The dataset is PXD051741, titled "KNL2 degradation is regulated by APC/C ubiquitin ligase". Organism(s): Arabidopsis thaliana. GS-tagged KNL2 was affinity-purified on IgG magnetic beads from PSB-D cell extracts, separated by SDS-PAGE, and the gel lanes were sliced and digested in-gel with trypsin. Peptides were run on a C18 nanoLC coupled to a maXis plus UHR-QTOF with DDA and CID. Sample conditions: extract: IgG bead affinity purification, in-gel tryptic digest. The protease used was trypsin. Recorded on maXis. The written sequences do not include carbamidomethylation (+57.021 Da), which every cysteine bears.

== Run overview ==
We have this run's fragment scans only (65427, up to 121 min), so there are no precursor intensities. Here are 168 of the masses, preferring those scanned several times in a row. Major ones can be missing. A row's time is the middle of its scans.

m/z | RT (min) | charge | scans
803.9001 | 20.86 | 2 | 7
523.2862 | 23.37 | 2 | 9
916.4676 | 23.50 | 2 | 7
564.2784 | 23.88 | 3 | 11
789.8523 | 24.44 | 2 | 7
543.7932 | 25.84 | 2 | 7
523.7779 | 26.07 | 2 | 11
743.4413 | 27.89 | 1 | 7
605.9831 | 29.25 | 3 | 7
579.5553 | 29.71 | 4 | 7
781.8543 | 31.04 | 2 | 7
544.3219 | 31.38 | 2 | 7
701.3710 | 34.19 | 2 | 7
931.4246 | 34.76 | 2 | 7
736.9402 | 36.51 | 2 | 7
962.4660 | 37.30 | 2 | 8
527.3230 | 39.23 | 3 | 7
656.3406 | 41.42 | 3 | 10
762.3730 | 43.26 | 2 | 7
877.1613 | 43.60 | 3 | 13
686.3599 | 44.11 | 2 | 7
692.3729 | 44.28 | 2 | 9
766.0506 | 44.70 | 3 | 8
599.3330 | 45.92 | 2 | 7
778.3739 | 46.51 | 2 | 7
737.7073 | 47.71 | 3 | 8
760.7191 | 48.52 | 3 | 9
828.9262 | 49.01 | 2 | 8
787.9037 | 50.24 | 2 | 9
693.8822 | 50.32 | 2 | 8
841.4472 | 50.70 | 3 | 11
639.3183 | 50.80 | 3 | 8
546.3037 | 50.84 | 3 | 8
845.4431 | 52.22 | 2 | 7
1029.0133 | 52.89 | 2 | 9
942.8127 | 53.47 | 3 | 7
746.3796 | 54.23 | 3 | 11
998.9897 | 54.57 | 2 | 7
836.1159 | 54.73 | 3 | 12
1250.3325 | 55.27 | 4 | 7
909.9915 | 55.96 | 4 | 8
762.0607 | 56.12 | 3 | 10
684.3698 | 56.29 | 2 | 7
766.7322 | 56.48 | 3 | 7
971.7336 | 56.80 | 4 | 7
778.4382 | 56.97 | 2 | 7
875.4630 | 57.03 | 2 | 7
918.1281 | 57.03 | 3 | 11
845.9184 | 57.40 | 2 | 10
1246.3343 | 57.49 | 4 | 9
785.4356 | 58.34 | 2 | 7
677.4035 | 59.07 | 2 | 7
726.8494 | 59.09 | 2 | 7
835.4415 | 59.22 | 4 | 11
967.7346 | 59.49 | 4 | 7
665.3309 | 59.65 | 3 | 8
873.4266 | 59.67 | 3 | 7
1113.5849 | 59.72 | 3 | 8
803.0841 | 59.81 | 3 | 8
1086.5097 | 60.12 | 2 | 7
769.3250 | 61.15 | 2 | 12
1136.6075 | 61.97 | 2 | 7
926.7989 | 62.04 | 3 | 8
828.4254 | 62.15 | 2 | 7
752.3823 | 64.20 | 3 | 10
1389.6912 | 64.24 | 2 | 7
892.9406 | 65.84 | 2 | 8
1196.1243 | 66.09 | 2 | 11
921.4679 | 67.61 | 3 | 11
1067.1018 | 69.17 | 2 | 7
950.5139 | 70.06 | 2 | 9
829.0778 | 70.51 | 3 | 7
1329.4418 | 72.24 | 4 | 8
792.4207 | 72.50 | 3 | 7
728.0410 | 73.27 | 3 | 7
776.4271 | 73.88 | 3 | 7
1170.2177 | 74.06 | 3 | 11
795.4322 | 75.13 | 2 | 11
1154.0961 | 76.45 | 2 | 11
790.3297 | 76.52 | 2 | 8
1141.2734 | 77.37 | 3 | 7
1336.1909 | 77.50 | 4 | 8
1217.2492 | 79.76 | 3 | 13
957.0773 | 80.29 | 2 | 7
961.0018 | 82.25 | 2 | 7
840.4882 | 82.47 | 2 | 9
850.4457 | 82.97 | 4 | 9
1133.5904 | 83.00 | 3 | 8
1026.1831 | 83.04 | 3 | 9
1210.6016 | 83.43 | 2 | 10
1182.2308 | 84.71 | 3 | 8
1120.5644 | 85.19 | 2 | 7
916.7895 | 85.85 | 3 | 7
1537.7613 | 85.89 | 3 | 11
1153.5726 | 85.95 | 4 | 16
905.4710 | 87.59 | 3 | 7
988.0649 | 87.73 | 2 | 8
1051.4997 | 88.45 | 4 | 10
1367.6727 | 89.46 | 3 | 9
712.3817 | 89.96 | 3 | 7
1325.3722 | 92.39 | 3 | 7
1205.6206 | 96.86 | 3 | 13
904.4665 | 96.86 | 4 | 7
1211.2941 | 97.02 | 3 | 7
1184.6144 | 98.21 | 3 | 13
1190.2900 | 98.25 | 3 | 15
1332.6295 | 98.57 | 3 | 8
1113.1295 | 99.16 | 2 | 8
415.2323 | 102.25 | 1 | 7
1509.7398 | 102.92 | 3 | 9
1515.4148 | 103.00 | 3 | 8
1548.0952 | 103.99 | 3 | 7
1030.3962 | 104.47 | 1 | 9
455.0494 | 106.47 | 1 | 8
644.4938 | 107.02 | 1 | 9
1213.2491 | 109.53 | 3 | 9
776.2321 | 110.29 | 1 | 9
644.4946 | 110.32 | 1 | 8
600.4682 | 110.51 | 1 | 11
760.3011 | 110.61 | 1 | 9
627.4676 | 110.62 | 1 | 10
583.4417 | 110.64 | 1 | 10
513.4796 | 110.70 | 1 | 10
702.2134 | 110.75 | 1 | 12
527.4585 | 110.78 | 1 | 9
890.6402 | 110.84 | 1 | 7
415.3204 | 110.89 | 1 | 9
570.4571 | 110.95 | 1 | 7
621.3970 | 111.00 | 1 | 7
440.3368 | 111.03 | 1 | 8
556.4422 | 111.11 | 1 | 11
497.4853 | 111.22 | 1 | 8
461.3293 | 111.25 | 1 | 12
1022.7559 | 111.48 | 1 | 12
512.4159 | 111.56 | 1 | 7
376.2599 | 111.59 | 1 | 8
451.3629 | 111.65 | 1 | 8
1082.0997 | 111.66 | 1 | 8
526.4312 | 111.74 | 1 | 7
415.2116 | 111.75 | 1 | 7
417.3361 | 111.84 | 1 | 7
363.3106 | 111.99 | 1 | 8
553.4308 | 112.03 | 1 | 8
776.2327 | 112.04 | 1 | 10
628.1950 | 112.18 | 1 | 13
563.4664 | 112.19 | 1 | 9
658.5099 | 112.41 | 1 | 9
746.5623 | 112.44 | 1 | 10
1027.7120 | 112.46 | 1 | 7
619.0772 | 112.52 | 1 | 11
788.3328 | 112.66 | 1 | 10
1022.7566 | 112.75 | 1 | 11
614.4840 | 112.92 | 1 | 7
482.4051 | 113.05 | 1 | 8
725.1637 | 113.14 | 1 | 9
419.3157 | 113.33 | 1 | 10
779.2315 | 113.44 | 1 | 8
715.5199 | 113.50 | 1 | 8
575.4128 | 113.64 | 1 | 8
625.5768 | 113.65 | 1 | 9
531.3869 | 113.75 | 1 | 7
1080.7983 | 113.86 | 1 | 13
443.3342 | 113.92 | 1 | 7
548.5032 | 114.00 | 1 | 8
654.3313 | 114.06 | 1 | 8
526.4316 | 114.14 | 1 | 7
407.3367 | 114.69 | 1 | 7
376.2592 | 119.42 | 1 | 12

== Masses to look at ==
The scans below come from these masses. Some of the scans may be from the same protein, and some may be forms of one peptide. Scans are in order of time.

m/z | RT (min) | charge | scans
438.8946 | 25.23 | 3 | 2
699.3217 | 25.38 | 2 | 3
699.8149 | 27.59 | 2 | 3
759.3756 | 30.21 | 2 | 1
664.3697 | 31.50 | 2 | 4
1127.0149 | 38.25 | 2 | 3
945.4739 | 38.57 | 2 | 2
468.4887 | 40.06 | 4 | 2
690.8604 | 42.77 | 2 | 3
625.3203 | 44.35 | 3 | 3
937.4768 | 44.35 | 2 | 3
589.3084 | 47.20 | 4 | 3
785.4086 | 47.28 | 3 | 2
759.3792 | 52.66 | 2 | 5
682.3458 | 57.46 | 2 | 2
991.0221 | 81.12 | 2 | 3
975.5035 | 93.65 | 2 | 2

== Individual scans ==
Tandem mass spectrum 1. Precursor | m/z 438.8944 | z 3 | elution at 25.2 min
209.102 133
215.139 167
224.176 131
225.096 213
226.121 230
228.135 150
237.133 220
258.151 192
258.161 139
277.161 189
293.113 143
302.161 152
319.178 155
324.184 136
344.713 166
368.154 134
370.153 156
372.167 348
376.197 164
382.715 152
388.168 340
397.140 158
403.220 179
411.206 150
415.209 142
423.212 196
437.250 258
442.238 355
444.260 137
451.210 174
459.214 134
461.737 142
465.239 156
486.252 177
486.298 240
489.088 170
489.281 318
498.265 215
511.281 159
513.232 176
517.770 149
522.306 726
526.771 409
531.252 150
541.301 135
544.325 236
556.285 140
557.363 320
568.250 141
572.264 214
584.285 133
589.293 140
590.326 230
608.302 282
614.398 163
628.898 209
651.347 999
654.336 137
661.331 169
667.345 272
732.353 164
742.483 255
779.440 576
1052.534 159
Peptide: VYGTDKEYALR
Certainty: confident
From: Protein transport protein SEC24 A (SEC24A, Q9SFU0)
Assigned peaks:
m/z 498.265: y8++
m/z 517.770: y9-H2O++
m/z 522.306: y4+
m/z 526.771: y9++
m/z 608.302: y10++
m/z 651.347: y5+
m/z 779.440: y6+
m/z 1052.534: y9+

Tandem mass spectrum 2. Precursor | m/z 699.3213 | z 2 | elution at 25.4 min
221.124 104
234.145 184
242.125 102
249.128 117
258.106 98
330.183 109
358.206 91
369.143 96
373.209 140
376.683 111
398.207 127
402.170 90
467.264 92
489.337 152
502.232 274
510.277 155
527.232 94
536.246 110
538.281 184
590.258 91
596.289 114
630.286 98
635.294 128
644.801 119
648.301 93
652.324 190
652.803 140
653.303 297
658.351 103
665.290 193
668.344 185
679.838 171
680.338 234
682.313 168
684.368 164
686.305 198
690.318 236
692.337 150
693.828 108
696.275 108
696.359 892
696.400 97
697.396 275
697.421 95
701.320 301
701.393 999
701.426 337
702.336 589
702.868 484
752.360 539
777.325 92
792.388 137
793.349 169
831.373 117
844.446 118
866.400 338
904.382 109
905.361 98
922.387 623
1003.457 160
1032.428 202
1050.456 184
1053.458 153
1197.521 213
Peptide: VTFQEQENGMSK
Certainty: confident
From: Protein transport protein SEC24 A (SEC24A, Q9SFU0)
Assigned peaks:
m/z 234.145: y2+
m/z 330.183: b3-H2O+
m/z 536.246: y5+
m/z 590.258: y10-H2O++
m/z 665.290: y6+
m/z 690.318: parent-H2O++
m/z 793.349: y7+
m/z 904.382: y8-H2O+
m/z 905.361: y8-NH3+
m/z 922.387: y8+
m/z 1032.428: y9-H2O+
m/z 1050.456: y9+
m/z 1197.521: y10+

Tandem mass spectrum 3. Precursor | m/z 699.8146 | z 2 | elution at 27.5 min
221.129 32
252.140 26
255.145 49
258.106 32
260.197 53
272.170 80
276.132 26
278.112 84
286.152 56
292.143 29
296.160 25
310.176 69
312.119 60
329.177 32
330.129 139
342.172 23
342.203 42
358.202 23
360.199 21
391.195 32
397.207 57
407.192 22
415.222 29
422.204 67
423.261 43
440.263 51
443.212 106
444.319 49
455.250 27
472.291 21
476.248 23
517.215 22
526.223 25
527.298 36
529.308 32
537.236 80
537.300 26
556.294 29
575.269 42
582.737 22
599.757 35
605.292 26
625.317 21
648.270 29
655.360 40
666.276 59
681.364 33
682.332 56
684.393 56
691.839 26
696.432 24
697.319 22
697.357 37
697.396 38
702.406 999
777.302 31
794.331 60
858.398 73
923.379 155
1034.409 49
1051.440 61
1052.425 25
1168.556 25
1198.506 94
Against scan 2, the neutral mass is about 0.99 Da heavier. Shifted by that mass: that scan's y5+ to 537.236, y6+ to 666.276, y7+ to 794.331, y8+ to 923.379, y9+ to 1051.440.
Peptide: VTFQEQEN(deam)GMSK
Certainty: confident
From: Protein transport protein SEC24 A (SEC24A, Q9SFU0)
Assigned peaks:
m/z 422.204: y4+
m/z 476.248: b4+
m/z 517.215: y9-H2O++
m/z 526.223: y9++
m/z 537.236: y5+
m/z 599.757: y10++
m/z 605.292: b5+
m/z 648.270: y6-H2O+
m/z 666.276: y6+
m/z 777.302: y7-NH3+
m/z 794.331: y7+
m/z 923.379: y8+
m/z 1034.409: y9-NH3+
m/z 1051.440: y9+
m/z 1198.506: y10+

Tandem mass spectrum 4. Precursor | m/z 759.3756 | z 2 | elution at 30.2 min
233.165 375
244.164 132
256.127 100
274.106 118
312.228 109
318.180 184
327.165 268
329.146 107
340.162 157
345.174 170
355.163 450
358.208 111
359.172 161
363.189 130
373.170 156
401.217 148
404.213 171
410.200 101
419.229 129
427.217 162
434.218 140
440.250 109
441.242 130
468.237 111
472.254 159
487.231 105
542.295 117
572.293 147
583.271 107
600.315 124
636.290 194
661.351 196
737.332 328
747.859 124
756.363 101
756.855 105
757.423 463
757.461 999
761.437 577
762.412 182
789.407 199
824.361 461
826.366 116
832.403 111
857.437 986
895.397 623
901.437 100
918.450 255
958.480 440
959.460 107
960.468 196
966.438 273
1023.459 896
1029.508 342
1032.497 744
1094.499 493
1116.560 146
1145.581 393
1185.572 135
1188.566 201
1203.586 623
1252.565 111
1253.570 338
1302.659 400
Peptide: ESGVINEQNLAESK
Certainty: likely
Alternative assignments: ESGVINEQNIAESK, unlikely
The I/L forms fit the peaks equally well.
From: ATP synthase subunit beta, chloroplastic (atpB, P19366)
Assigned peaks, taking the likeliest candidate:
m/z 274.106: b3+
m/z 345.174: y3-H2O+
m/z 355.163: b4-H2O+
m/z 363.189: y3+
m/z 373.170: b4+
m/z 434.218: y4+
m/z 468.237: b5-H2O+
m/z 583.271: b6-NH3+
m/z 661.351: y6+
m/z 789.407: y7+
m/z 901.437: y8-NH3+
m/z 918.450: y8+
m/z 1032.497: y9+
m/z 1145.581: y10+

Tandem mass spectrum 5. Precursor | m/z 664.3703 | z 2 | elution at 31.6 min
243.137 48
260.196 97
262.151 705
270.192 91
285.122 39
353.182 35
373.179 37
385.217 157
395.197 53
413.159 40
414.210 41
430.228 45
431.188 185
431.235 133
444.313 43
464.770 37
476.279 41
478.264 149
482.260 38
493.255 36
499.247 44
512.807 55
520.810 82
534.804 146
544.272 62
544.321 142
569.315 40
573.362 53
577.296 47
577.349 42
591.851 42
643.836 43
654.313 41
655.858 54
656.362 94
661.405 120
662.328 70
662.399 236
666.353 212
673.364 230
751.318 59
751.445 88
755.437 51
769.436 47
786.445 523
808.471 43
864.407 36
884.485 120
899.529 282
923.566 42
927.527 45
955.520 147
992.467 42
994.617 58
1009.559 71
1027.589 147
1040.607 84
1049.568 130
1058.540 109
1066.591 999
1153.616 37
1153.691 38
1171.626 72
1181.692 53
Peptide: RLPLAAESLDSR
Certainty: confident
From: Protein transport protein SEC24 A (SEC24A, Q9SFU0)
Assigned peaks:
m/z 262.151: y2+
m/z 270.192: b2+
m/z 476.279: b9++
m/z 482.260: int(PLAAE)
m/z 577.296: y5+
m/z 655.858: parent-NH3++
m/z 751.445: b7+
m/z 1049.568: b10-NH3+
m/z 1058.540: y10+
m/z 1066.591: b10+
m/z 1153.616: b11+
m/z 1171.626: y11+

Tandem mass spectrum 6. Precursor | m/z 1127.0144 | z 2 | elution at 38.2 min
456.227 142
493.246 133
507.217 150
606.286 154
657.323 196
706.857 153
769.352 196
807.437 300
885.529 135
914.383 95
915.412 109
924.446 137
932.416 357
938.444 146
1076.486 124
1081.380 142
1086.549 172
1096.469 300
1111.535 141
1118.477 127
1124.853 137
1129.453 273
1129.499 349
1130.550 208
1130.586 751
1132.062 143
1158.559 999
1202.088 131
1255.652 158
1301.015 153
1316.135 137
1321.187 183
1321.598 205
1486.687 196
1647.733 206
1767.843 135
Peptide: YTGGQVYYYPGFQSSVHGDK
Certainty: probable
From: Protein transport protein SEC24 A (SEC24A, Q9SFU0)
Assigned peaks:
m/z 456.227: y4+
m/z 507.217: b5+
m/z 606.286: b6+
m/z 769.352: b7+
m/z 932.416: b8+
m/z 1158.559: y11+
m/z 1321.598: y12+
m/z 1647.733: y14+

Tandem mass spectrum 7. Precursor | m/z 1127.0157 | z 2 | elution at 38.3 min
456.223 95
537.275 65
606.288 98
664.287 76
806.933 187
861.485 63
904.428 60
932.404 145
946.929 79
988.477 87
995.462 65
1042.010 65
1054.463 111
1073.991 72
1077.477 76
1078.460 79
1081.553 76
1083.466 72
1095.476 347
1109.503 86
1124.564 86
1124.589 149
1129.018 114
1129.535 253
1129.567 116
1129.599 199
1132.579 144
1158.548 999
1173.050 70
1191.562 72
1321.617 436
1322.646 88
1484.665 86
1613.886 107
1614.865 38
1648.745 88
The same precursor as scan 6 and at about the same time. Shared peaks include that scan's b6+, b8+, y4+, y11+ and y12+.
Peptide: YTGGQVYYYPGFQSSVHGDK
Certainty: probable
From: Protein transport protein SEC24 A (SEC24A, Q9SFU0)
Assigned peaks:
m/z 456.223: y4+
m/z 537.275: y5-H2O+
m/z 606.288: b6+
m/z 932.404: b8+
m/z 1077.477: b9-H2O+
m/z 1078.460: b9-NH3+
m/z 1095.476: b9+
m/z 1158.548: y11+
m/z 1321.617: y12+
m/z 1484.665: y13+

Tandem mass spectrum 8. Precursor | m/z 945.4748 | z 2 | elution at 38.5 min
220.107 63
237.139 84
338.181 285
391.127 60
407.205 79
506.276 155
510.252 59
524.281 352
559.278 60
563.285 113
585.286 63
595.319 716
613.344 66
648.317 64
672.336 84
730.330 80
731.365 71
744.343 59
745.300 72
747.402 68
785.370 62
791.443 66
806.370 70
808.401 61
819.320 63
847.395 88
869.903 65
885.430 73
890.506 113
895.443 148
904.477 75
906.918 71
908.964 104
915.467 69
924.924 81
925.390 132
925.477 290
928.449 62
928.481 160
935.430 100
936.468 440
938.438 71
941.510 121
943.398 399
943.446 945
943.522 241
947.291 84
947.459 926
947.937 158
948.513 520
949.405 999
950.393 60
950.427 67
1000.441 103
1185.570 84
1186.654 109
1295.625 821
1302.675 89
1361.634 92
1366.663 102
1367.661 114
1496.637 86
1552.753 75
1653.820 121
Peptide: VHTSVAPVVTDLGEM(ox)YR
Certainty: probable
From: Protein transport protein SEC24 A (SEC24A, Q9SFU0)
Assigned peaks:
m/z 338.181: b3+
m/z 407.205: b4-H2O+
m/z 506.276: b5-H2O+
m/z 524.281: b5+
m/z 595.319: b6+
m/z 648.317: y11++
m/z 791.443: b8+
m/z 890.506: b9+
m/z 936.468: parent-H2O++
m/z 1000.441: y8+
m/z 1295.625: y11+
m/z 1366.663: y12+
m/z 1367.661: y12+ M+1
m/z 1552.753: b15+
m/z 1653.820: y15+

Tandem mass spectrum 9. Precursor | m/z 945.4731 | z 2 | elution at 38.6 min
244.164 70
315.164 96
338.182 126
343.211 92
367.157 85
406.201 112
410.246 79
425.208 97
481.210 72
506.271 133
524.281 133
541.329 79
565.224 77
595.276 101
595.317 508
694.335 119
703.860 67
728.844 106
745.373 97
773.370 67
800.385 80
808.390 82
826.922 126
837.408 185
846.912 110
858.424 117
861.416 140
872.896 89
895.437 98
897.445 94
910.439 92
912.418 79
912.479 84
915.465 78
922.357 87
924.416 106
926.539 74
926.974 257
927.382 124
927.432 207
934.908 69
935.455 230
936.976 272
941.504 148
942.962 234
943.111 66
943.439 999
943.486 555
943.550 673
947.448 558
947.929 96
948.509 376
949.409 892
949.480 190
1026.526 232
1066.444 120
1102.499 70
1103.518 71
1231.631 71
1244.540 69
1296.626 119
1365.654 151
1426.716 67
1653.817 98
The same precursor as scan 8 and at about the same time. Shared peaks include that scan's b3+, b5+, b6+ and y15+.
Peptide: VHTSVAPVVTDLGEM(ox)YR
Certainty: probable
From: Protein transport protein SEC24 A (SEC24A, Q9SFU0)
Assigned peaks:
m/z 338.182: b3+
m/z 425.208: b4+
m/z 506.271: b5-H2O+
m/z 524.281: b5+
m/z 595.317: b6+
m/z 858.424: b16++
m/z 936.976: parent-NH3++
m/z 1231.631: y11-CH4SO+
m/z 1653.817: y15+

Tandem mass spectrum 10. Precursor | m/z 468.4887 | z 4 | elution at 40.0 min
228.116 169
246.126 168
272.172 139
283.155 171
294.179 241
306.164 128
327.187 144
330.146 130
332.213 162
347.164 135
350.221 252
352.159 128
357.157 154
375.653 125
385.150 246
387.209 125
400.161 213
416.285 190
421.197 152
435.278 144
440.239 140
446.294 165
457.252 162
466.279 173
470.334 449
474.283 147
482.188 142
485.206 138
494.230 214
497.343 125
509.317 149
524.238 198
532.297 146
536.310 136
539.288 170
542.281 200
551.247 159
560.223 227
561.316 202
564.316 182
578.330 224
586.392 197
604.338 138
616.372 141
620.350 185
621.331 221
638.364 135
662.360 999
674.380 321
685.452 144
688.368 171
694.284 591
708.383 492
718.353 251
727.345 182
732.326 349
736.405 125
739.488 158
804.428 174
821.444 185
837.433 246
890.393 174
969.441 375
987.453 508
Peptide: VDEWLLKPSAAHDDFK
Certainty: probable
From: Protein transport protein SEC24 A (SEC24A, Q9SFU0)
Assigned peaks:
m/z 294.179: y2+
m/z 494.230: y9++
m/z 524.238: y4+
m/z 662.360: y12-H2O++
m/z 732.326: y6+
m/z 890.393: y8+
m/z 969.441: y9-H2O+
m/z 987.453: y9+

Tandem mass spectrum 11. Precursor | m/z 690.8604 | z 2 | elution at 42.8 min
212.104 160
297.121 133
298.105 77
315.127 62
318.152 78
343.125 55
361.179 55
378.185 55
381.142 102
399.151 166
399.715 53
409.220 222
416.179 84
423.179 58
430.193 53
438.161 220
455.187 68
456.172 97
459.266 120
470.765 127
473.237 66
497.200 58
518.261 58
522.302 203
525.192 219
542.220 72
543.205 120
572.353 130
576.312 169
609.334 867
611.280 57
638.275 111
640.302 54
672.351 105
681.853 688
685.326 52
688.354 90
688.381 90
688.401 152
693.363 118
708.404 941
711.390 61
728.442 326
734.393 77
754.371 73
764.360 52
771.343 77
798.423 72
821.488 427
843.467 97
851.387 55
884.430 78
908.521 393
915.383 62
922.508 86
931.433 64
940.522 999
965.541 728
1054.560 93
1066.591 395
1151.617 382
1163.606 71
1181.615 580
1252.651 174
Peptide: QADTGSIVSLYAR
Certainty: confident
From: Protein transport protein SEC24 A (SEC24A, Q9SFU0)
Assigned peaks:
m/z 297.121: b3-H2O+
m/z 298.105: b3-NH3+
m/z 315.127: b3+
m/z 399.151: b4-NH3+
m/z 409.220: y3+
m/z 416.179: b4+
m/z 455.187: b5-H2O+
m/z 456.172: b5-NH3+
m/z 522.302: y4+
m/z 542.220: b6-H2O+
m/z 543.205: b6-NH3+
m/z 609.334: y5+
m/z 681.853: parent-H2O++
m/z 708.404: y6+
m/z 754.371: b8-H2O+
m/z 821.488: y7+
m/z 908.521: y8+
m/z 965.541: y9+
m/z 1066.591: y10+
m/z 1163.606: y11-H2O+
m/z 1181.615: y11+
m/z 1252.651: y12+
Probable co-eluting peptide: NLPNPDGVLINGR, charge 2, m/z 689.87; its peaks: y4+ 459.266, y5+ 572.353, y7+ 728.442, y8+ 843.467, y9+ 940.522, y10+ 1054.560, y11+ 1151.617

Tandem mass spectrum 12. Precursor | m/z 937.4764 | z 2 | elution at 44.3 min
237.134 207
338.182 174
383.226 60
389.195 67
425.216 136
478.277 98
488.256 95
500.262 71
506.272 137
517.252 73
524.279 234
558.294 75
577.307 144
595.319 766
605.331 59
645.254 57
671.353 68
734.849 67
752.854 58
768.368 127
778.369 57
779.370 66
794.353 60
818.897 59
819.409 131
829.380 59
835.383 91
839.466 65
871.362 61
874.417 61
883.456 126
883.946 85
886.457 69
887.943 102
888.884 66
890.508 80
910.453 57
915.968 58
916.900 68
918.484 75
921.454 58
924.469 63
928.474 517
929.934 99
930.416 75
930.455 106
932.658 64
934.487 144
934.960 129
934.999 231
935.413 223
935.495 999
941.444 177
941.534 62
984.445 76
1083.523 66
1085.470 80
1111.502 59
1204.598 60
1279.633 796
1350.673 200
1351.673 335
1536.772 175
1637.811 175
Against scan 9, the neutral mass is about 15.99 Da lighter. Recurring here: that scan's b3+, b4+, b5+ and b6+. Shifted by that mass: scan 9's y15+ to 1637.811.
Peptide: VHTSVAPVVTDLGEMYR
Certainty: confident
From: Protein transport protein SEC24 A (SEC24A, Q9SFU0)
Assigned peaks:
m/z 237.134: b2+
m/z 338.182: b3+
m/z 425.216: b4+
m/z 506.272: b5-H2O+
m/z 524.279: b5+
m/z 577.307: b6-H2O+
m/z 595.319: b6+
m/z 768.368: y6+
m/z 819.409: y15++
m/z 887.943: y16++
m/z 890.508: b9+
m/z 928.474: parent-H2O++
m/z 984.445: y8+
m/z 1083.523: y9+
m/z 1279.633: y11+
m/z 1350.673: y12+
m/z 1536.772: b15+
m/z 1637.811: y15+

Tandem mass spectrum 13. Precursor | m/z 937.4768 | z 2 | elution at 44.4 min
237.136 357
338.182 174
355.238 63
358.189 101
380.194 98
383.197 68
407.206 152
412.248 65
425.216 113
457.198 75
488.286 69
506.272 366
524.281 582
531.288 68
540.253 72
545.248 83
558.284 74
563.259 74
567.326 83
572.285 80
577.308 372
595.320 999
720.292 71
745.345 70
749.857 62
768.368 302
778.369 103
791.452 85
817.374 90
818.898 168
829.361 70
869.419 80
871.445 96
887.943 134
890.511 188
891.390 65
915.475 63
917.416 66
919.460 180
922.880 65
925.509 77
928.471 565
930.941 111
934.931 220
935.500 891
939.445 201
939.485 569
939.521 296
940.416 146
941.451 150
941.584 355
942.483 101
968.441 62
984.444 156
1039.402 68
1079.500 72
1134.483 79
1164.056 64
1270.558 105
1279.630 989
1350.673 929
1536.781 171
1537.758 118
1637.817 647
Same precursor as scan 12 and at about the same time. Shared peaks include that scan's b9+, b15+, y6+, y8+, y11+, y12+, y15+ and y16++.
Peptide: VHTSVAPVVTDLGEMYR
Certainty: confident
From: Protein transport protein SEC24 A (SEC24A, Q9SFU0)
Assigned peaks:
m/z 237.136: b2+
m/z 338.182: b3+
m/z 407.206: b4-H2O+
m/z 425.216: b4+
m/z 506.272: b5-H2O+
m/z 524.281: b5+
m/z 567.326: a6+
m/z 577.308: b6-H2O+
m/z 595.320: b6+
m/z 768.368: y6+
m/z 791.452: b8+
m/z 887.943: y16++
m/z 890.511: b9+
m/z 928.471: parent-H2O++
m/z 984.444: y8+
m/z 1279.630: y11+
m/z 1350.673: y12+
m/z 1536.781: b15+
m/z 1637.817: y15+

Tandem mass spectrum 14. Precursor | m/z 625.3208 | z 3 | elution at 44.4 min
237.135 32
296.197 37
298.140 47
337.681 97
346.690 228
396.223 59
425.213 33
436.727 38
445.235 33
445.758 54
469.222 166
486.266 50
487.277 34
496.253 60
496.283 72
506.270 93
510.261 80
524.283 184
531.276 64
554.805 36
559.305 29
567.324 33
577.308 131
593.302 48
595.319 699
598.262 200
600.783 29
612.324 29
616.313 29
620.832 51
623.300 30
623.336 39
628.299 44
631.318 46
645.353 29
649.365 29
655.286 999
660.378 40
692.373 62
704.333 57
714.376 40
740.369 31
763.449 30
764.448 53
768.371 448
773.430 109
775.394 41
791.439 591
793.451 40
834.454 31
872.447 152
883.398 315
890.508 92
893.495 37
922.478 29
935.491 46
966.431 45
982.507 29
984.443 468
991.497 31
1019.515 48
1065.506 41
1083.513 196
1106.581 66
Same neutral mass as scan 13, in a different charge state and at about the same time. The peaks in common include scan 13's b2+, b4+, b5+, b6+, b8+, b9+, y6+ and y8+.
Peptide: VHTSVAPVVTDLGEMYR
Certainty: confident
From: Protein transport protein SEC24 A (SEC24A, Q9SFU0)
Assigned peaks:
m/z 237.135: b2+
m/z 296.197: int(PVV)
m/z 337.681: b7-H2O++
m/z 346.690: b7++
m/z 396.223: b8++
m/z 425.213: b4+
m/z 445.758: b9++
m/z 469.222: y3+
m/z 487.277: b10-H2O++
m/z 496.283: b10++
m/z 506.270: b5-H2O+
m/z 524.283: b5+
m/z 567.324: a6+
m/z 577.308: b6-H2O+
m/z 595.319: b6+
m/z 598.262: y4+
m/z 631.318: y11-H2O++
m/z 655.286: y5+
m/z 692.373: b7+
m/z 763.449: a8+
m/z 768.371: y6+
m/z 773.430: b8-H2O+
m/z 791.439: b8+
m/z 883.398: y7+
m/z 890.508: b9+
m/z 966.431: y8-H2O+
m/z 984.443: y8+
m/z 1065.506: y9-H2O+
m/z 1083.513: y9+
m/z 1106.581: b11+

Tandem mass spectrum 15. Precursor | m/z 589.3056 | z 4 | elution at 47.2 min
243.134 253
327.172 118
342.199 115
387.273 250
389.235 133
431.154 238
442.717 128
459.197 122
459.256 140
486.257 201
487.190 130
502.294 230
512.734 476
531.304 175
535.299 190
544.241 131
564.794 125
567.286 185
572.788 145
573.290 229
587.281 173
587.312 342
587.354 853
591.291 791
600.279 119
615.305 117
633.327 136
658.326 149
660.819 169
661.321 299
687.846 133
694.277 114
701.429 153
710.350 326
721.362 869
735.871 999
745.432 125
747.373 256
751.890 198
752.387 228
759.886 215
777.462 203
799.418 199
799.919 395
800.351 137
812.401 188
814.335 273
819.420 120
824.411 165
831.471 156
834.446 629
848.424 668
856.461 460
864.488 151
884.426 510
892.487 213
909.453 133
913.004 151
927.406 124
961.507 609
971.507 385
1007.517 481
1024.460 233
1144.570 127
Relative to scan 10, the neutral mass is about 483.27 Da heavier. Shifted by that mass, divided by the ion's charge: scan 10's y2+ to 777.462 (y6+ here), y4+ to 1007.517 (y8+ here), y9++ to 735.871 (y13++ here).
Peptide: VDEWLLKPSAAHDDFKDVLR
Certainty: probable
From: Protein transport protein SEC24 A (SEC24A, Q9SFU0)
Assigned peaks:
m/z 387.273: y3+
m/z 389.235: y6++
m/z 431.154: int(DEW)
m/z 502.294: y4+
m/z 544.241: int(DEWL)
m/z 572.788: y9++
m/z 735.871: y13++
m/z 752.387: y19+++
m/z 777.462: y6+
m/z 799.919: y14++
m/z 856.461: y15++
m/z 892.487: y7+
m/z 913.004: y16++
m/z 1007.517: y8+
m/z 1144.570: y9+

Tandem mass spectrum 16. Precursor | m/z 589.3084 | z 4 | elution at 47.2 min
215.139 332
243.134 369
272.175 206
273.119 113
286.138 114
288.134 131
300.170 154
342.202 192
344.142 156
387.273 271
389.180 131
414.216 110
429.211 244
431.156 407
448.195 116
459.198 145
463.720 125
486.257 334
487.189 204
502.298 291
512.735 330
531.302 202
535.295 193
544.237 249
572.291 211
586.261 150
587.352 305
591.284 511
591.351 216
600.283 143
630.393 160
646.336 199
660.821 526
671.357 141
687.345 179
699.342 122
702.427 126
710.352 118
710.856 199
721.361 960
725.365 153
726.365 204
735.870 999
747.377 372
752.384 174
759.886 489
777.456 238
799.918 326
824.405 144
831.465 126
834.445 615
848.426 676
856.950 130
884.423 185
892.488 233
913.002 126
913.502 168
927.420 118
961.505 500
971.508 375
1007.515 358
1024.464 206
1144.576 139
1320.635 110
The same precursor as scan 15 and at about the same time. Recurring here: scan 15's y6+, y7+, y8+, y9+, y13++, y14++, y16++ and y19+++.
Peptide: VDEWLLKPSAAHDDFKDVLR
Certainty: confident
From: Protein transport protein SEC24 A (SEC24A, Q9SFU0)
Assigned peaks:
m/z 344.142: b3+
m/z 387.273: y3+
m/z 429.211: int(EWL)
m/z 431.156: int(DEW)
m/z 502.298: y4+
m/z 544.237: int(DEWL)
m/z 630.393: y5+
m/z 687.345: y12++
m/z 735.870: y13++
m/z 752.384: y19+++
m/z 777.456: y6+
m/z 799.918: y14++
m/z 892.488: y7+
m/z 913.002: y16++
m/z 913.502: y16++ M+1
m/z 1007.515: y8+
m/z 1144.576: y9+

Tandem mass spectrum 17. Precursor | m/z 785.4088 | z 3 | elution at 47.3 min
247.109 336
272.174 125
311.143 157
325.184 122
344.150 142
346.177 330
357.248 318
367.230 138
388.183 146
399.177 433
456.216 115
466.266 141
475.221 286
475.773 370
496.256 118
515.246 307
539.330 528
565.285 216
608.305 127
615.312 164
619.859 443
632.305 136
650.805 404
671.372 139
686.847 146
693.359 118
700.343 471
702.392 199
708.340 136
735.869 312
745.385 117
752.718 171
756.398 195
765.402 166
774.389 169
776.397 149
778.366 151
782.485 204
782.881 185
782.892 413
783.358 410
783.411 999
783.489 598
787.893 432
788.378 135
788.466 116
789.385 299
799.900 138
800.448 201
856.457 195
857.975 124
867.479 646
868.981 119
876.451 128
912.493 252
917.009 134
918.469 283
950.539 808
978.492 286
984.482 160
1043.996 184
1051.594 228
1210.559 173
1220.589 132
Peptide: VDEWLLKPSAAHDDFKDVLR
Certainty: probable
From: Protein transport protein SEC24 A (SEC24A, Q9SFU0)
Assigned peaks:
m/z 344.150: b3+
m/z 608.305: y10++
m/z 735.869: y13++
m/z 756.398: b6+
m/z 789.385: b14++
m/z 856.457: y15++
m/z 918.469: b16-NH3++
m/z 984.482: b17++

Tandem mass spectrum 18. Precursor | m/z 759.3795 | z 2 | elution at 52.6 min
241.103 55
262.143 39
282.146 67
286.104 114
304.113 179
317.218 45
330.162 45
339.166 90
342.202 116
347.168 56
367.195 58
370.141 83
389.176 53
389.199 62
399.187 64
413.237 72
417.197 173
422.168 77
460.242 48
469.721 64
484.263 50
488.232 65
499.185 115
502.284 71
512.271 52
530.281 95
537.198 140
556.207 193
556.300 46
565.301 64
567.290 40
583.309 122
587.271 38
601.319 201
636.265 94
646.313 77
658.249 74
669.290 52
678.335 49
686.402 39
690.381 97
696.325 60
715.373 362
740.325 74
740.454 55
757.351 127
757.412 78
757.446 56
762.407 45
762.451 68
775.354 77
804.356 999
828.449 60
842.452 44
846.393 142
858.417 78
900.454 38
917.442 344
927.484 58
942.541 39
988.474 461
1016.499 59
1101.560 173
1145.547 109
Peptide: STDLLALPAVDCDK
Certainty: confident
From: Protein transport protein SEC24 A (SEC24A, Q9SFU0)
Assigned peaks:
m/z 262.143: y2+
m/z 286.104: b3-H2O+
m/z 304.113: b3+
m/z 342.202: int(DLL)
m/z 389.199: a4+
m/z 399.187: b4-H2O+
m/z 413.237: int(DLLA)
m/z 417.197: b4+
m/z 422.168: y3+
m/z 502.284: a5+
m/z 512.271: b5-H2O+
m/z 530.281: b5+
m/z 537.198: y4+
m/z 583.309: b6-H2O+
m/z 601.319: b6+
m/z 636.265: y5+
m/z 658.249: int(PAVDCD)
m/z 804.356: y7+
m/z 917.442: y8+
m/z 988.474: y9+
m/z 1101.560: y10+

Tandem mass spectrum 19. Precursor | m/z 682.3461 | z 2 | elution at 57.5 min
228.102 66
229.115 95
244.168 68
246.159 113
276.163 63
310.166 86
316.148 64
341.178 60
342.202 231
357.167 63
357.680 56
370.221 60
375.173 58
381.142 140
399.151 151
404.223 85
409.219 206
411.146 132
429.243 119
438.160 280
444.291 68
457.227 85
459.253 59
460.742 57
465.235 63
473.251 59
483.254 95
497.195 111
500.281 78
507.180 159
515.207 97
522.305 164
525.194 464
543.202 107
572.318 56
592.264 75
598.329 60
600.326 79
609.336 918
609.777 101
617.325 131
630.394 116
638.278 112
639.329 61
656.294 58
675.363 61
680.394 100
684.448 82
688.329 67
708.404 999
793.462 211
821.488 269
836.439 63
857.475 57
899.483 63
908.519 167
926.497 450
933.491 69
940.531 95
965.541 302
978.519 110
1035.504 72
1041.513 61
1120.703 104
Compared with scan 11, this peptide measures about 17.03 Da lighter. Recurring here: scan 11's y3+, y4+, y5+, y6+, y7+, y8+ and y9+. Moved by the same mass: that scan's b4+ to 399.151.
Peptide: (pyro)-QADTGSIVSLYAR
Certainty: confident
From: Protein transport protein SEC24 A (SEC24A, Q9SFU0)
Assigned peaks:
m/z 246.159: y2+
m/z 381.142: b4-H2O+
m/z 399.151: b4+
m/z 409.219: y3+
m/z 438.160: b5-H2O+
m/z 515.207: a6+
m/z 522.305: y4+
m/z 525.194: b6-H2O+
m/z 543.202: b6+
m/z 609.336: y5+
m/z 638.278: b7-H2O+
m/z 656.294: b7+
m/z 708.404: y6+
m/z 821.488: y7+
m/z 908.519: y8+
m/z 965.541: y9+

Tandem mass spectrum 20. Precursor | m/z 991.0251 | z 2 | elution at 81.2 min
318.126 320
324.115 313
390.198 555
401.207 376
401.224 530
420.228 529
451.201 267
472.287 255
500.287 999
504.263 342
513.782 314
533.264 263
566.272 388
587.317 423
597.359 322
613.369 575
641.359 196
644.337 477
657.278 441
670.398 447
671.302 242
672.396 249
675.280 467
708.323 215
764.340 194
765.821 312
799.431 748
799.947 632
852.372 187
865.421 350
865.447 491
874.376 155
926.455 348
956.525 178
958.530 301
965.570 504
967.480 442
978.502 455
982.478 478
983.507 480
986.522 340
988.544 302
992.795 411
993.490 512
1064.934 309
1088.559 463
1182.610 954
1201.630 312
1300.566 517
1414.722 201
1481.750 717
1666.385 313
Peptide: (+26)-IFNVLGEPVDNLGPVDTR
Certainty: possible
From: ATP synthase subunit beta, chloroplastic (atpB, P19366), if the peptide is right
Assigned peaks:
m/z 401.224: b3+
m/z 500.287: b4+
m/z 587.317: y5+
m/z 613.369: b5+
m/z 644.337: y6+
m/z 670.398: b6+
m/z 799.431: b7+
m/z 1182.610: y11+
m/z 1481.750: y14+

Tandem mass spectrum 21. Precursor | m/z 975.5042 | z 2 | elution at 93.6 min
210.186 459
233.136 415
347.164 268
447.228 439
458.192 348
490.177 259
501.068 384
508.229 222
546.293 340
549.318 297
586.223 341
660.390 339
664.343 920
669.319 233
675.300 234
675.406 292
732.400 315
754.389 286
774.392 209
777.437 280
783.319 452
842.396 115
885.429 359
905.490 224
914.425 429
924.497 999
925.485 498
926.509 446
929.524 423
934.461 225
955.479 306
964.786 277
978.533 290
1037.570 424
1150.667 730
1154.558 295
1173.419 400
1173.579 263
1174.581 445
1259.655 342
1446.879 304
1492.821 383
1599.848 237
Peptide: DVNEQDVLLFIDNIFR
Certainty: probable
From: ATP synthase subunit beta, chloroplastic (atpB, P19366)
Assigned peaks:
m/z 458.192: b4+
m/z 549.318: y4+
m/z 664.343: y5+
m/z 777.437: y6+
m/z 783.319: b7-NH3+
m/z 924.497: y7+
m/z 1037.570: y8+
m/z 1150.667: y9+
m/z 1173.579: b10+
m/z 1492.821: y12+

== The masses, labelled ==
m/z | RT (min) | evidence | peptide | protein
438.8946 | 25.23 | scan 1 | VYGTDKEYALR | SEC24A
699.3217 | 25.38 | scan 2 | VTFQEQENGMSK | SEC24A
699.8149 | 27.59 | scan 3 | VTFQEQEN(deam)GMSK | SEC24A
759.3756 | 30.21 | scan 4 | ESGVINEQNLAESK (I or L uncertain) | atpB
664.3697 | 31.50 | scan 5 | RLPLAAESLDSR | SEC24A
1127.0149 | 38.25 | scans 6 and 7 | YTGGQVYYYPGFQSSVHGDK | SEC24A
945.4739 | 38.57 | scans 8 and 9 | VHTSVAPVVTDLGEM(ox)YR | SEC24A
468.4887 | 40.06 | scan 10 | VDEWLLKPSAAHDDFK | SEC24A
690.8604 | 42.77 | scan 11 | QADTGSIVSLYAR | SEC24A
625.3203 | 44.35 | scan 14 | VHTSVAPVVTDLGEMYR | SEC24A
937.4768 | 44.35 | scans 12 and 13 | VHTSVAPVVTDLGEMYR | SEC24A
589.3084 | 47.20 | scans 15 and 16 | VDEWLLKPSAAHDDFKDVLR | SEC24A
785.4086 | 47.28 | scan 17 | VDEWLLKPSAAHDDFKDVLR | SEC24A
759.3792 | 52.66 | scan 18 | STDLLALPAVDCDK | SEC24A
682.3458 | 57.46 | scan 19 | (pyro)-QADTGSIVSLYAR | SEC24A
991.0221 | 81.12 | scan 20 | (+26)-IFNVLGEPVDNLGPVDTR (only a guess) | atpB, if the peptide is right
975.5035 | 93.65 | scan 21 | DVNEQDVLLFIDNIFR | atpB

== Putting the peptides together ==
- Scans 1, 2, 3, 5, 6, 7, 8, 9, 10, 11, 12, 13, 14, 15, 16, 17, 18 and 19: 9 peptides of Protein transport protein SEC24 A (SEC24A, Q9SFU0). These scans cover residues 600-610, 652-671, 711-724, 761-790, 893-924 and 963-974 of its 1038 residues.
- Scans 4 and 21: 2 peptides of ATP synthase subunit beta, chloroplastic (atpB, P19366). These scans cover residues 218-231 and 262-277 of its 498 residues. Scan 20 may belong here too.